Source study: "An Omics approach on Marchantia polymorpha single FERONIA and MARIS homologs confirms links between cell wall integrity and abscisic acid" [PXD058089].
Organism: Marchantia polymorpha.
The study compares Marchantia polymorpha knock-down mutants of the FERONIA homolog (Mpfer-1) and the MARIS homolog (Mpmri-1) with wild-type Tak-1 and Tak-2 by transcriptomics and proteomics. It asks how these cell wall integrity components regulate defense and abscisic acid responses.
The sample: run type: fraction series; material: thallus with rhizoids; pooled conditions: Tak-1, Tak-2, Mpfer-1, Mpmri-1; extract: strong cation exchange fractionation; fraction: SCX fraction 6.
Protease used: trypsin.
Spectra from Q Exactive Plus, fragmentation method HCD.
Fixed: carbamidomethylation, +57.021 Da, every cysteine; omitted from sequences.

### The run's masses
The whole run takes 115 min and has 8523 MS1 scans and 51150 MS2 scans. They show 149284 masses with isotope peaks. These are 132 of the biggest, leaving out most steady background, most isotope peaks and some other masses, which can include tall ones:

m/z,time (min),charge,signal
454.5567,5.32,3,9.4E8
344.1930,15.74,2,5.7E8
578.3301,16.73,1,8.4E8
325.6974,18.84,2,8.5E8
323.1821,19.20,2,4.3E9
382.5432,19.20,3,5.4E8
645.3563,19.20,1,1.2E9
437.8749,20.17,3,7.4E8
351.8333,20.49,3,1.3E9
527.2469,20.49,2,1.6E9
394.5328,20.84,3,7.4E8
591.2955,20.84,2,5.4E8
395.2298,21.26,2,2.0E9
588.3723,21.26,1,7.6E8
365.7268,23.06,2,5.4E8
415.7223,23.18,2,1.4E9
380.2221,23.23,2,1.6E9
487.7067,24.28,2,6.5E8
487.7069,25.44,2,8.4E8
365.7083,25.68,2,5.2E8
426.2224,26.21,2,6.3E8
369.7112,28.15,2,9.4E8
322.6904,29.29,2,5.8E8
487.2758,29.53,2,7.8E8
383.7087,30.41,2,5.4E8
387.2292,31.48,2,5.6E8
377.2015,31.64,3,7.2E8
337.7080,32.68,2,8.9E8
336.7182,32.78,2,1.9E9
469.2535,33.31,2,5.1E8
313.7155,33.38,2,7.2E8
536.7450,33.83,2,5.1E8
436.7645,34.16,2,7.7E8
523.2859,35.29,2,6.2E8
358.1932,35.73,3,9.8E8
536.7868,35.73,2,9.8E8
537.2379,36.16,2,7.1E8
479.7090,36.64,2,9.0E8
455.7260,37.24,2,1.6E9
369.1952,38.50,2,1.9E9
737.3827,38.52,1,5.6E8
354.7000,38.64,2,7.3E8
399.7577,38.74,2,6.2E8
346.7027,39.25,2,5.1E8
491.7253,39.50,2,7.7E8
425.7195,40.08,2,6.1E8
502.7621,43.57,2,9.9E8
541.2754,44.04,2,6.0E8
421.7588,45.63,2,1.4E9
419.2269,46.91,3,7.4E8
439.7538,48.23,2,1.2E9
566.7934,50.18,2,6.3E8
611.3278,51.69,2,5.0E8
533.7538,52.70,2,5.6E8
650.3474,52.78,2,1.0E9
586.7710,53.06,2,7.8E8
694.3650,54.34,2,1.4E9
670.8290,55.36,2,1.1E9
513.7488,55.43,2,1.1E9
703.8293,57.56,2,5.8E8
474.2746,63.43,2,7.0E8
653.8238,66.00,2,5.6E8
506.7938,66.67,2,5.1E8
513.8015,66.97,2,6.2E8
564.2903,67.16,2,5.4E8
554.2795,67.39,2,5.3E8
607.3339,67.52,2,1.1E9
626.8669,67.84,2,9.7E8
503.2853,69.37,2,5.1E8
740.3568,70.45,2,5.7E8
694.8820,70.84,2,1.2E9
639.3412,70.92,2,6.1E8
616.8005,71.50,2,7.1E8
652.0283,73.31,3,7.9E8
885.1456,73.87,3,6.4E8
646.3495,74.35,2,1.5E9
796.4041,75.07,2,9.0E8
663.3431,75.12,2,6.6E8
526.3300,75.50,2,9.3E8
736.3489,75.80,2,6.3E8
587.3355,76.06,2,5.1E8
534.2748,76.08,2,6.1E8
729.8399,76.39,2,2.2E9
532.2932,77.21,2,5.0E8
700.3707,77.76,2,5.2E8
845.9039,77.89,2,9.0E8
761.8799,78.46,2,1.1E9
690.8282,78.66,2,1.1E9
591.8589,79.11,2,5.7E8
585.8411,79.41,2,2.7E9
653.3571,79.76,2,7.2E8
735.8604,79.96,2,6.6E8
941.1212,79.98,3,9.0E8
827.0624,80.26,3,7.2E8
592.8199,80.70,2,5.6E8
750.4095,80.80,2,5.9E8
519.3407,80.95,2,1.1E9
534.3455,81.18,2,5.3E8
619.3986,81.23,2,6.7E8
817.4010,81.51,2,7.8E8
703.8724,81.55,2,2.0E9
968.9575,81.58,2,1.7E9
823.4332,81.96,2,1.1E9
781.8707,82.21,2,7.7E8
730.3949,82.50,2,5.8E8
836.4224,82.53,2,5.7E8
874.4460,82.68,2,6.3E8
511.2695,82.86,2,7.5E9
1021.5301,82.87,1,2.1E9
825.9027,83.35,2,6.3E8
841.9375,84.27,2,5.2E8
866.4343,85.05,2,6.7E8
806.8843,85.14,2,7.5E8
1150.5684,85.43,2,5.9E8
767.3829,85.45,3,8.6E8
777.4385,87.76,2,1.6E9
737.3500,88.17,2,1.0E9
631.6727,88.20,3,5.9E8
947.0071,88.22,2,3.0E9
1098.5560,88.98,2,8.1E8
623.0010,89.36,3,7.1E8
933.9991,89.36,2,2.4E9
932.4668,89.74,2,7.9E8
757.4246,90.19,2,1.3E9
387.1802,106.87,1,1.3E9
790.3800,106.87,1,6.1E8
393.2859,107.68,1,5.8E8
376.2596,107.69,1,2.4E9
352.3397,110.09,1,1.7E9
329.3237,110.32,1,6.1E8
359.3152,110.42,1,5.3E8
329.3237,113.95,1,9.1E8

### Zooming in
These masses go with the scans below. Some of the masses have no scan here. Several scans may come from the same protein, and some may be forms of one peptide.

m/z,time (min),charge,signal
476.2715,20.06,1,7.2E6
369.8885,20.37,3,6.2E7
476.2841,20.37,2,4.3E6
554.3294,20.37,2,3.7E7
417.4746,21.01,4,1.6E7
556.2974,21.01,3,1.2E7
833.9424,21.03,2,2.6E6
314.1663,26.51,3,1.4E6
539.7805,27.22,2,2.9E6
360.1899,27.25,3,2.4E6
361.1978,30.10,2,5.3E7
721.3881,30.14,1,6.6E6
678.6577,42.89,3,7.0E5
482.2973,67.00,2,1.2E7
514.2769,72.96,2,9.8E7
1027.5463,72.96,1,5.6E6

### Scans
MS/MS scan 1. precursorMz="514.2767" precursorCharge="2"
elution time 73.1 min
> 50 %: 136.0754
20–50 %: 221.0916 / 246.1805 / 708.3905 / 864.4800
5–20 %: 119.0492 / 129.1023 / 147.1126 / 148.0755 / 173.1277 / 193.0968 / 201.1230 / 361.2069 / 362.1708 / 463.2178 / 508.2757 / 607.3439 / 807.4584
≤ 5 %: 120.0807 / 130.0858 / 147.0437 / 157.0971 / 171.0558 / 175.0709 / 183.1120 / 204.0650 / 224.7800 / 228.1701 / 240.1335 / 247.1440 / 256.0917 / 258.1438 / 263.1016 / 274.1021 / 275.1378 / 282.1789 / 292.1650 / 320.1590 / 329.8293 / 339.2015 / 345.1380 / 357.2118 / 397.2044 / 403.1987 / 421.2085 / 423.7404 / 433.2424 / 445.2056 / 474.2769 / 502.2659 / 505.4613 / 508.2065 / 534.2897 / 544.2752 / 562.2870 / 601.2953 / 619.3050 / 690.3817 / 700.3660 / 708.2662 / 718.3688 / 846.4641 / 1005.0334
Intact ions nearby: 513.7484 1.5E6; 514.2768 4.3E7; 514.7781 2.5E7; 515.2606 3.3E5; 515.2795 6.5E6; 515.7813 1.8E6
Leading candidate: YGVTVFDVK 0.99
From: LysM domain-containing protein (AXG93_3265s1020, A0A176VM98)
Peaks accounted for: 136.0754 immonium Y; 708.3905 y6; 221.0916 b2; 864.4800 y8; 246.1805 y2; 508.2757 y4; 201.1230 internal VT; 607.3439 y5; 147.1126 y1; 807.4584 y7; 463.2178 internal TVFD; 129.1023 y1-H2O; 193.0968 a2; 173.1277 internal VT-CO; 361.2069 y3; 362.1708 internal VFD; 320.1590 b3; 403.1987 b4-H2O; 130.0858 y1-NH3; 258.1438 internal GVT; 357.2118 internal GVTV; 240.1335 internal GVT-H2O; 263.1016 internal FD; 183.1120 internal VT-H2O; 228.1701 y2-H2O; 846.4641 y8-H2O; 120.0807 immonium F; 690.3817 y6-H2O; 247.1440 internal VF; 502.2659 b5-H2O; 421.2085 b4; 423.7404 y8-H2O^2; 157.0971 internal GV; 292.1650 a3

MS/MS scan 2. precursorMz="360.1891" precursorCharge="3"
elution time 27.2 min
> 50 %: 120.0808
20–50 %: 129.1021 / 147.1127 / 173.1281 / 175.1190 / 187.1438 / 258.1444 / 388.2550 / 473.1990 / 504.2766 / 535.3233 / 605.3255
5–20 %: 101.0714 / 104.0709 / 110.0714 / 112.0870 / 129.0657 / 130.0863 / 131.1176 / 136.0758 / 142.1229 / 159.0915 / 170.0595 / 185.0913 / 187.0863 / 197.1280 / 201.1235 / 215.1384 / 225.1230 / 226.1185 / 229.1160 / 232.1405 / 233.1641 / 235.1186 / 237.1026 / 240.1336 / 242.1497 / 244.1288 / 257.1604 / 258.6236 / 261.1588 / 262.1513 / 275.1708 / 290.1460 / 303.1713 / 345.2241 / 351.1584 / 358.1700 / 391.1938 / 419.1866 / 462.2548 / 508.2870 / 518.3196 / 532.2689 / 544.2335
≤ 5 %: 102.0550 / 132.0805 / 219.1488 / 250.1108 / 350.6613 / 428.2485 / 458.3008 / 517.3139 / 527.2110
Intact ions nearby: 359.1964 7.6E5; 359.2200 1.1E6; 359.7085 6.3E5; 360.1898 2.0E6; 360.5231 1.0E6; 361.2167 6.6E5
Leading candidate: DKNDAFLQK 0.99
From: MRH domain-containing protein (AXG93_4601s1230, A0A176VYZ1)
Peaks accounted for: 120.0808 immonium F; 147.1127 y1; 473.1990 b4; 129.1021 y1-H2O; 258.1444 y2-NH3; 388.2550 y3; 535.3233 y4; 257.1604 y2-H2O; 130.0863 y1-NH3; 275.1708 y2; 101.0714 immonium Q; 544.2335 b5; 237.1026 b4^2; 226.1185 b2-H2O; 244.1288 b2; 358.1700 b3; 527.2110 b5-NH3; 517.3139 y4-H2O

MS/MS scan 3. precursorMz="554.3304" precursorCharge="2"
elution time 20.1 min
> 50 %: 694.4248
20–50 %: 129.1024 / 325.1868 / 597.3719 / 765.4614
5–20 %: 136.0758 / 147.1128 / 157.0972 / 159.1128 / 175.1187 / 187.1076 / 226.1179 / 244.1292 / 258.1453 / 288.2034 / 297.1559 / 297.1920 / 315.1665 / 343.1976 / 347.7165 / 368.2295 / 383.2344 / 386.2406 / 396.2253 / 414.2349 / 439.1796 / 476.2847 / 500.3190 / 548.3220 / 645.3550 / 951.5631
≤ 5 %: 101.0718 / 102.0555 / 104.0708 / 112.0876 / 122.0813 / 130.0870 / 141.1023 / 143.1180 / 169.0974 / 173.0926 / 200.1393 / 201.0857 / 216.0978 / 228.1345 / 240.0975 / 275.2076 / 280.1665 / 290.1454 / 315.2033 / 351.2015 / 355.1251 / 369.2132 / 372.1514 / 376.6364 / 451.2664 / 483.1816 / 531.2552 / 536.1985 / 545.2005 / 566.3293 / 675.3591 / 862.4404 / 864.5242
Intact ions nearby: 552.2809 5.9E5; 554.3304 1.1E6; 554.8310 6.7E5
Leading candidate: GVSVAPPPQKK 0.99
From: Uncharacterized protein (AXG93_2255s1120, A0A176W6X8)
Peaks accounted for: 694.4248 y6; 765.4614 y7; 129.1024 a2; 597.3719 y5; 325.1868 b4-H2O; 347.7165 y6^2; 244.1292 b3; 226.1179 b3-H2O; 157.0972 b2; 187.1076 internal VS; 383.2344 y7^2; 386.2406 y3-NH3; 951.5631 y9; 476.2847 y9^2; 159.1128 internal VS-CO; 396.2253 b5-H2O; 500.3190 y4; 548.3220 internal PPPQK; 414.2349 b5; 258.1453 internal SVA; 147.1128 y1; 343.1976 b4; 864.5242 y8; 169.0974 internal AP; 315.2033 a4; 451.2664 internal PPQK; 141.1023 internal AP-CO; 130.0870 y1-NH3; 101.0718 immonium Q; 275.2076 y2

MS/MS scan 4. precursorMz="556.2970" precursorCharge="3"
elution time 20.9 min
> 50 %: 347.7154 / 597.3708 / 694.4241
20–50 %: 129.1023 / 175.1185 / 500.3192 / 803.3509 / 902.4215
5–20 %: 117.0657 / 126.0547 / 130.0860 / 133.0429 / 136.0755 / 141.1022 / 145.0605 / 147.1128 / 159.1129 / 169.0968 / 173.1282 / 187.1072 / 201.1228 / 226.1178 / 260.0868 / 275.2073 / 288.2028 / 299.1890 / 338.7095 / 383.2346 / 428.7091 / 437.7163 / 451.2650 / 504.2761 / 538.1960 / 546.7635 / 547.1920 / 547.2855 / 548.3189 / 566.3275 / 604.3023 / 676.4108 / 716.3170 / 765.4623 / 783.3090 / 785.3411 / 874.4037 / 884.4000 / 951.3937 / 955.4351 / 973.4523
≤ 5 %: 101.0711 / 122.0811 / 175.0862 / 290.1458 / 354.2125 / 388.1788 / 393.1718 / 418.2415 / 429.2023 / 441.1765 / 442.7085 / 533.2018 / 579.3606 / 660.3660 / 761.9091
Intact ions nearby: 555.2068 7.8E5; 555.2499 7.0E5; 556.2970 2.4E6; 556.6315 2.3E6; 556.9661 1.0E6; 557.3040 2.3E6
Relative to scan 3, the neutral mass is about 559.22 Da heavier. Recurring here: scan 3's y1, y2, y4, y5, y6, y6^2, y7 and y7^2. Moved by the same mass: scan 3's b2 to 716.3170 (b8 here), b3 to 803.3509 (b9 here), b4 to 902.4215 (b10 here), b5 to 973.4523 (b11 here).
Leading candidate: SGDN[Deamidated]GKGVSVAPPPQKK 0.90
From: Uncharacterized protein (AXG93_2255s1120, A0A176W6X8)
Peaks accounted for: 694.4241 y6; 347.7154 y6^2; 597.3708 y5; 129.1023 y1-H2O; 803.3509 b9; 500.3192 y4; 902.4215 b10; 785.3411 b9-H2O; 765.4623 y7; 145.0605 b2; 973.4523 b11; 299.1890 y5^2; 147.1128 y1; 260.0868 b3; 716.3170 b8; 141.1022 internal AP-CO; 451.2650 internal PPQK; 383.2346 y7^2; 117.0657 a2; 548.3189 internal PPPQK; 275.2073 y2; 226.1178 internal PQ; 130.0860 y1-NH3; 169.0968 internal AP; 187.1072 internal VS; 884.4000 b10-H2O; 955.4351 b11-H2O; 159.1129 internal VS-CO; 393.1718 b9-H2O^2; 761.9091 y15^2; 354.2125 internal PQK; 442.7085 b10-H2O^2; 101.0711 immonium Q

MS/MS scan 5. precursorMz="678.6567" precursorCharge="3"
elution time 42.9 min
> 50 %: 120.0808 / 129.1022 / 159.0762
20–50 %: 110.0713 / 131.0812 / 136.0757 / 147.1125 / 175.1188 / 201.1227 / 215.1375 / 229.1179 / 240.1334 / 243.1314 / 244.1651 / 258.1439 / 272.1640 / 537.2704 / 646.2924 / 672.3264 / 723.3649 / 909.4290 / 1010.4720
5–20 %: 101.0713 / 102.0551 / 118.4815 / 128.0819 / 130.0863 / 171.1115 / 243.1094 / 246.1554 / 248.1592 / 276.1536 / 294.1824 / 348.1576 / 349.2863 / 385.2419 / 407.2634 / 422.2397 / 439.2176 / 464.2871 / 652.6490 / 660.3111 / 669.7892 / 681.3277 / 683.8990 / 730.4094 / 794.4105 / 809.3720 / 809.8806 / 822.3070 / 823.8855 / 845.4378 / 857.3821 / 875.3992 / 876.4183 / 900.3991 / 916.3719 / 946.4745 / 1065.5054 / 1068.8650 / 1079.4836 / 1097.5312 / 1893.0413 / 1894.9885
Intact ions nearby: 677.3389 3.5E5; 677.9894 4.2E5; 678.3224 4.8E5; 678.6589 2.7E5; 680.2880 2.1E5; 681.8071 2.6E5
Leading candidate: SAVEKDASSFTDASVDM[Oxidation]KK via the M+2 peak 0.99
From: LysM domain-containing protein (AXG93_3265s1020, A0A176VM98)
Peaks accounted for: 120.0808 immonium F; 129.1022 y1-H2O; 159.0762 b2; 147.1125 y1; 723.3649 y6; 258.1439 b3; 131.0812 a2; 909.4290 y8; 240.1334 b3-H2O; 537.2704 y4; 1010.4720 y9; 646.2924 b13-H2O^2; 845.4378 y8-CH4SO; 130.0863 y1-NH3; 102.0551 immonium E; 422.2397 y3; 946.4745 y9-CH4SO; 875.3992 b9; 730.4094 y7-CH4SO; 794.4105 y7

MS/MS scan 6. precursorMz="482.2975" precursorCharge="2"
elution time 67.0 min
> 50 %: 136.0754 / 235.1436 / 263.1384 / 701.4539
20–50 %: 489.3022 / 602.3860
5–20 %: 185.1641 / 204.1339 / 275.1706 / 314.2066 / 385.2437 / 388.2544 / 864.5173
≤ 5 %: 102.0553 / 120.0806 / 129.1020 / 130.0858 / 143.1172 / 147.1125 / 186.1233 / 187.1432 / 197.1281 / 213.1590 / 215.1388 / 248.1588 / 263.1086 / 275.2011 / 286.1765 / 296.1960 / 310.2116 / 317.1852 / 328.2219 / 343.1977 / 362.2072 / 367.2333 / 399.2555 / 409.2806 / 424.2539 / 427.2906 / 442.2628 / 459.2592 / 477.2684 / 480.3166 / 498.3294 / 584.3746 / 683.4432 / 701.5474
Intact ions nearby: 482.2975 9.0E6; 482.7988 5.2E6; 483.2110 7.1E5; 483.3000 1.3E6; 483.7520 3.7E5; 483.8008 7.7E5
Leading candidate: VYVITLAGK 0.99
From: Delta(3)-Delta(2)-enoyl-CoA isomerase (Mp_6g16330, A0AAF6BSN4)
Peaks accounted for: 235.1436 a2; 136.0754 immonium Y; 701.4539 y7; 263.1384 b2; 602.3860 y6; 489.3022 y5; 275.1706 y3; 864.5173 y8; 204.1339 y2; 388.2544 y4; 314.2066 internal VIT; 185.1641 internal VI-CO; 362.2072 b3; 296.1960 internal VIT-H2O; 213.1590 internal VI; 215.1388 internal IT; 147.1125 y1; 129.1020 y1-H2O; 286.1765 internal TLA; 310.2116 internal ITL-H2O; 187.1432 internal IT-CO; 328.2219 internal ITL; 186.1233 y2-H2O; 584.3746 y6-H2O; 427.2906 internal VITL; 683.4432 y7-H2O; 130.0858 y1-NH3; 197.1281 internal IT-H2O; 477.2684 internal YVIT; 343.1977 internal TLAG

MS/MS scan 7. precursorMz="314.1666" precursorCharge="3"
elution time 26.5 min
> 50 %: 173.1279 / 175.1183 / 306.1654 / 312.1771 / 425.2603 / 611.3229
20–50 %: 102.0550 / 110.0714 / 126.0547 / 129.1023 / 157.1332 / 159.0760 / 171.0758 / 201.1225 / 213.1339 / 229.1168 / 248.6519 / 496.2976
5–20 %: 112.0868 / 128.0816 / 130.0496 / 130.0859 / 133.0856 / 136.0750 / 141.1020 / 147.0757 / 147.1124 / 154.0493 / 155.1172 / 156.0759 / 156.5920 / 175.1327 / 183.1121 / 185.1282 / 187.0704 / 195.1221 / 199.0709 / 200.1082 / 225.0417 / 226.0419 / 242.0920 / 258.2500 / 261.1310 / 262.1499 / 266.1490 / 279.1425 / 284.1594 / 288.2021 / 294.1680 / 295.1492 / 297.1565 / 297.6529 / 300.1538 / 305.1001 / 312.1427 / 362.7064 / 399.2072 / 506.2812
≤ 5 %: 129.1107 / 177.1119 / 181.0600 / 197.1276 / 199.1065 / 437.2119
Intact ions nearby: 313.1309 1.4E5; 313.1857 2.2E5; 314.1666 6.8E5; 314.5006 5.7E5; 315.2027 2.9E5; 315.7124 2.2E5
Leading candidate: ESIDAIHR 0.99
From: Delta(3)-Delta(2)-enoyl-CoA isomerase (Mp_6g16330, A0AAF6BSN4)
Peaks accounted for: 312.1771 y2; 306.1654 y5^2; 611.3229 y5; 173.1279 internal SI-CO; 175.1183 y1; 425.2603 y3; 496.2976 y4; 159.0760 internal DA-CO; 201.1225 internal SI; 248.6519 y4^2; 213.1339 y3^2; 110.0714 immonium H; 102.0550 a1; 157.1332 internal AI-CO; 229.1168 internal ID; 199.0709 b2-H2O; 187.0704 internal DA; 297.1565 y5-H2O^2; 156.5920 y2^2; 183.1121 internal SI-H2O; 362.7064 y6^2; 300.1538 internal IDA; 185.1282 internal AI; 112.0868 immonium R-NH3; 297.6529 y5-NH3^2; 294.1680 y2-H2O; 295.1492 y2-NH3; 437.2119 internal DAIH

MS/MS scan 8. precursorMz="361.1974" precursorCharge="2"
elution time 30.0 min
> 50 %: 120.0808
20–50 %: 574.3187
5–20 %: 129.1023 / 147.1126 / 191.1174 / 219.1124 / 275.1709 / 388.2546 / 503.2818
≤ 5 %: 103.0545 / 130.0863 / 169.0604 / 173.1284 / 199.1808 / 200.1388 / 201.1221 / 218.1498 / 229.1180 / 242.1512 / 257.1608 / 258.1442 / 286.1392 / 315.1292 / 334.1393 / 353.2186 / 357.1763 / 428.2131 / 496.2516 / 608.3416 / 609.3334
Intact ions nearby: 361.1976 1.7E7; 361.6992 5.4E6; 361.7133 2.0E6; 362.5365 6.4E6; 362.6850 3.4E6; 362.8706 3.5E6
Leading candidate: FADIGAK 0.99
From: Dirigent protein (AXG93_4831s1470, A0A176WAM8)
Peaks accounted for: 120.0808 immonium F; 574.3187 y6; 191.1174 a2; 503.2818 y5; 388.2546 y4; 275.1709 y3; 147.1126 y1; 129.1023 y1-H2O; 219.1124 b2; 286.1392 internal DIG; 130.0863 y1-NH3; 258.1442 y3-NH3; 218.1498 y2; 357.1763 internal ADIG; 334.1393 b3; 201.1221 y2-NH3; 257.1608 y3-H2O; 229.1180 internal DI; 200.1388 y2-H2O; 242.1512 internal IGA

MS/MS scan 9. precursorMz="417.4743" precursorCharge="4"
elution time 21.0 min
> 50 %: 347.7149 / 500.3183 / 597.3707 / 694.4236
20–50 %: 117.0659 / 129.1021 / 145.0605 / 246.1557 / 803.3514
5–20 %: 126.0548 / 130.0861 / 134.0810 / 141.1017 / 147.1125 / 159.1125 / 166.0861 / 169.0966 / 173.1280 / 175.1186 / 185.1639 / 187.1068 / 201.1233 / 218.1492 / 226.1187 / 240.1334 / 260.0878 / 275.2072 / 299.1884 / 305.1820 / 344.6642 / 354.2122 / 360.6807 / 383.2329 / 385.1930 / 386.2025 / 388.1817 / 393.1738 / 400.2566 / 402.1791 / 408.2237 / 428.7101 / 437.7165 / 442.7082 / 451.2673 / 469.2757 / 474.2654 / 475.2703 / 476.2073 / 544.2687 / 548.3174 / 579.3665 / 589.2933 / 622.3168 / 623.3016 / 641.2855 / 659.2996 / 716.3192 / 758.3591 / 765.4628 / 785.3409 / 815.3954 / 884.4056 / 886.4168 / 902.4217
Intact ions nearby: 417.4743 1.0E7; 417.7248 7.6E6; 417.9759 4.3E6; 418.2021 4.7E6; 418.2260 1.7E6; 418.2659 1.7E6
The same neutral mass as scan 4, in a different charge state and at about the same time. The peaks in common include that scan's y2, y4, y5, y5^2, y6, y6^2, y7 and y7^2.
Leading candidate: SGDN[Deamidated]GKGVSVAPPPQKK 0.90
From: Uncharacterized protein (AXG93_2255s1120, A0A176W6X8)
Peaks accounted for: 597.3707 y5; 694.4236 y6; 347.7149 y6^2; 500.3183 y4; 145.0605 b2; 129.1021 y1-H2O; 803.3514 b9; 117.0659 a2; 147.1125 y1; 785.3409 b9-H2O; 299.1884 y5^2; 716.3192 b8; 260.0878 b3; 226.1187 internal PQ; 902.4217 b10; 275.2072 y2; 451.2673 internal PPQK; 159.1125 internal VS-CO; 141.1017 internal AP-CO; 354.2122 internal PQK; 187.1068 internal VS; 383.2329 y7^2; 169.0966 internal AP; 393.1738 b9-H2O^2; 402.1791 b9^2; 442.7082 b10-H2O^2; 765.4628 y7; 548.3174 internal PPPQK; 130.0861 y1-NH3; 884.4056 b10-H2O

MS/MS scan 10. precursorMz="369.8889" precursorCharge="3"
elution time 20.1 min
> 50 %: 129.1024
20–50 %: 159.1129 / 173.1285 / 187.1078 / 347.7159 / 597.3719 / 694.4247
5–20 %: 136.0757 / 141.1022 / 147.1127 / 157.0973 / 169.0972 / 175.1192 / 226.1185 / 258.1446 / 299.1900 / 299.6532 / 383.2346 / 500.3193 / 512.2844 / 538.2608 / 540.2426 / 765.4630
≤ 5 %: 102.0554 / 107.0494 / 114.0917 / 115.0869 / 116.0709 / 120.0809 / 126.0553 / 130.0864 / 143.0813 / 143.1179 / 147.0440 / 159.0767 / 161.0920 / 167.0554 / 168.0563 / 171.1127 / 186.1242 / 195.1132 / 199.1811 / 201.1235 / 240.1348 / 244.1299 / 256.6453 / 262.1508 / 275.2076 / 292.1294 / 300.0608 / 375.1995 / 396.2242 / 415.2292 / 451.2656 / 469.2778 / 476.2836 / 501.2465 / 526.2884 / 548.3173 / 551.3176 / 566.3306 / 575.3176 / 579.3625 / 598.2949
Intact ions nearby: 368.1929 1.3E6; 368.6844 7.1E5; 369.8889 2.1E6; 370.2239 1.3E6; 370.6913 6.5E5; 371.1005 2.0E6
Same neutral mass as scan 3, at another charge and at about the same time. Shared peaks include that scan's y2, y4, y5, y6, y6^2, y7, y7^2 and y9^2.
Leading candidate: GVSVAPPPQKK 0.99
From: Uncharacterized protein (AXG93_2255s1120, A0A176W6X8)
Peaks accounted for: 129.1024 a2; 159.1129 internal VS-CO; 597.3719 y5; 347.7159 y6^2; 187.1078 internal VS; 694.4247 y6; 157.0973 b2; 141.1022 internal AP-CO; 500.3193 y4; 383.2346 y7^2; 765.4630 y7; 169.0972 internal AP; 147.1127 y1; 258.1446 internal SVA; 299.1900 y5^2; 226.1185 b3-H2O; 451.2656 internal PPQK; 130.0864 y1-NH3; 396.2242 b5-H2O; 143.1179 internal VA-CO; 244.1299 b3; 548.3173 internal PPPQK; 195.1132 internal PP; 476.2836 y9^2; 275.2076 y2; 240.1348 internal SVA-H2O; 171.1127 internal VA

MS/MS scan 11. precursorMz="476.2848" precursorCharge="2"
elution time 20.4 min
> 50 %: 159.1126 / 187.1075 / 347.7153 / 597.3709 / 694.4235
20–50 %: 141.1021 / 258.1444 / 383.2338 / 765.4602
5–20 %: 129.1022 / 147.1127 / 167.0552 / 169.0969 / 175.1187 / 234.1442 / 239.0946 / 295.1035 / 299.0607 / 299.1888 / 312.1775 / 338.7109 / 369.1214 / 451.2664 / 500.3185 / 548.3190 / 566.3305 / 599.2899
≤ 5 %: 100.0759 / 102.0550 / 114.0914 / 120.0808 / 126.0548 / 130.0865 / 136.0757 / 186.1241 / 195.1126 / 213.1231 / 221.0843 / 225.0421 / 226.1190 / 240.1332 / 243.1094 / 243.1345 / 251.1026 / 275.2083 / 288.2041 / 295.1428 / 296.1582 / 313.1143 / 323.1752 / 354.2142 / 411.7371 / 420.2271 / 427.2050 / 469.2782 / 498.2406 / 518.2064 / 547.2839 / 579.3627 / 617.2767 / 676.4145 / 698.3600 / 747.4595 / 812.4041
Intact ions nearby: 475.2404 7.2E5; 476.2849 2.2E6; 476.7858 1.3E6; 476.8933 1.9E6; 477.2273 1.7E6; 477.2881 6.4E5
Relative to scan 10, the neutral mass is about 156.09 Da lighter. The two peak together, so the shorter may have broken off the longer in the ion source. Shared peaks include scan 10's y2, y4, y5, y5^2, y6, y6^2, y7 and y7^2.
Leading candidate: SVAPPPQKK 0.99
From: Uncharacterized protein (AXG93_2255s1120, A0A176W6X8)
Peaks accounted for: 187.1075 b2; 159.1126 a2; 347.7153 y6^2; 694.4235 y6; 597.3709 y5; 765.4602 y7; 383.2338 y7^2; 258.1444 b3; 169.0969 b2-H2O; 500.3185 y4; 299.1888 y5^2; 129.1022 y1-H2O; 147.1127 y1; 548.3190 internal PPPQK; 451.2664 internal PPQK; 130.0865 y1-NH3; 226.1190 internal PQ; 240.1332 b3-H2O; 354.2142 internal PQK; 195.1126 internal PP; 275.2083 y2

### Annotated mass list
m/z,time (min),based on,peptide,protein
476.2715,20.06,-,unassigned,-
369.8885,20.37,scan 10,GVSVAPPPQKK,Uncharacterized protein (A0A176W6X8)
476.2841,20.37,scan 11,SVAPPPQKK,Uncharacterized protein (A0A176W6X8)
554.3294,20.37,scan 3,GVSVAPPPQKK,Uncharacterized protein (A0A176W6X8)
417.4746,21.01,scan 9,SGDN[Deamidated]GKGVSVAPPPQKK,Uncharacterized protein (A0A176W6X8)
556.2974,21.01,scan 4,SGDN[Deamidated]GKGVSVAPPPQKK,Uncharacterized protein (A0A176W6X8)
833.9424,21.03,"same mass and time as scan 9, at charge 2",SGDN[Deamidated]GKGVSVAPPPQKK,Uncharacterized protein (A0A176W6X8)
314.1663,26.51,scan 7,ESIDAIHR,Delta(3)-Delta(2)-enoyl-CoA isomerase (A0AAF6BSN4)
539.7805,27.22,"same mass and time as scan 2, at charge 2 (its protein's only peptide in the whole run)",DKNDAFLQK,MRH domain-containing protein (A0A176VYZ1) (rests on one peptide)
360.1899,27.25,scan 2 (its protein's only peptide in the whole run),DKNDAFLQK,MRH domain-containing protein (A0A176VYZ1) (rests on one peptide)
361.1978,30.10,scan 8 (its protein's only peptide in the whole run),FADIGAK,Dirigent protein (A0A176WAM8) (rests on one peptide)
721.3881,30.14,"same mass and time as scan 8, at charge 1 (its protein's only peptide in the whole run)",FADIGAK,Dirigent protein (A0A176WAM8) (rests on one peptide)
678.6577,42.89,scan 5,SAVEKDASSFTDASVDM[Oxidation]KK via the M+2 peak,LysM domain-containing protein (A0A176VM98)
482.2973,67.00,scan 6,VYVITLAGK,Delta(3)-Delta(2)-enoyl-CoA isomerase (A0AAF6BSN4)
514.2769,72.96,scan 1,YGVTVFDVK,LysM domain-containing protein (A0A176VM98)
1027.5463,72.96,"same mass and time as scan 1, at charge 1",YGVTVFDVK,LysM domain-containing protein (A0A176VM98)

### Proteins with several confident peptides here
- Scans 1 and 5: 2 peptides of LysM domain-containing protein (AXG93_3265s1020, A0A176VM98). These scans cover residues 47-65 and 93-101 of its 174 residues.
- Scans 3, 4, 9, 10 and 11: 3 peptides of Uncharacterized protein (AXG93_2255s1120, A0A176W6X8). These scans cover residues 101-117 of its 124 residues.
- Scans 6 and 7: 2 peptides of Delta(3)-Delta(2)-enoyl-CoA isomerase (Mp_6g16330, A0AAF6BSN4). These scans cover residues 14-22 and 30-37 of its 240 residues.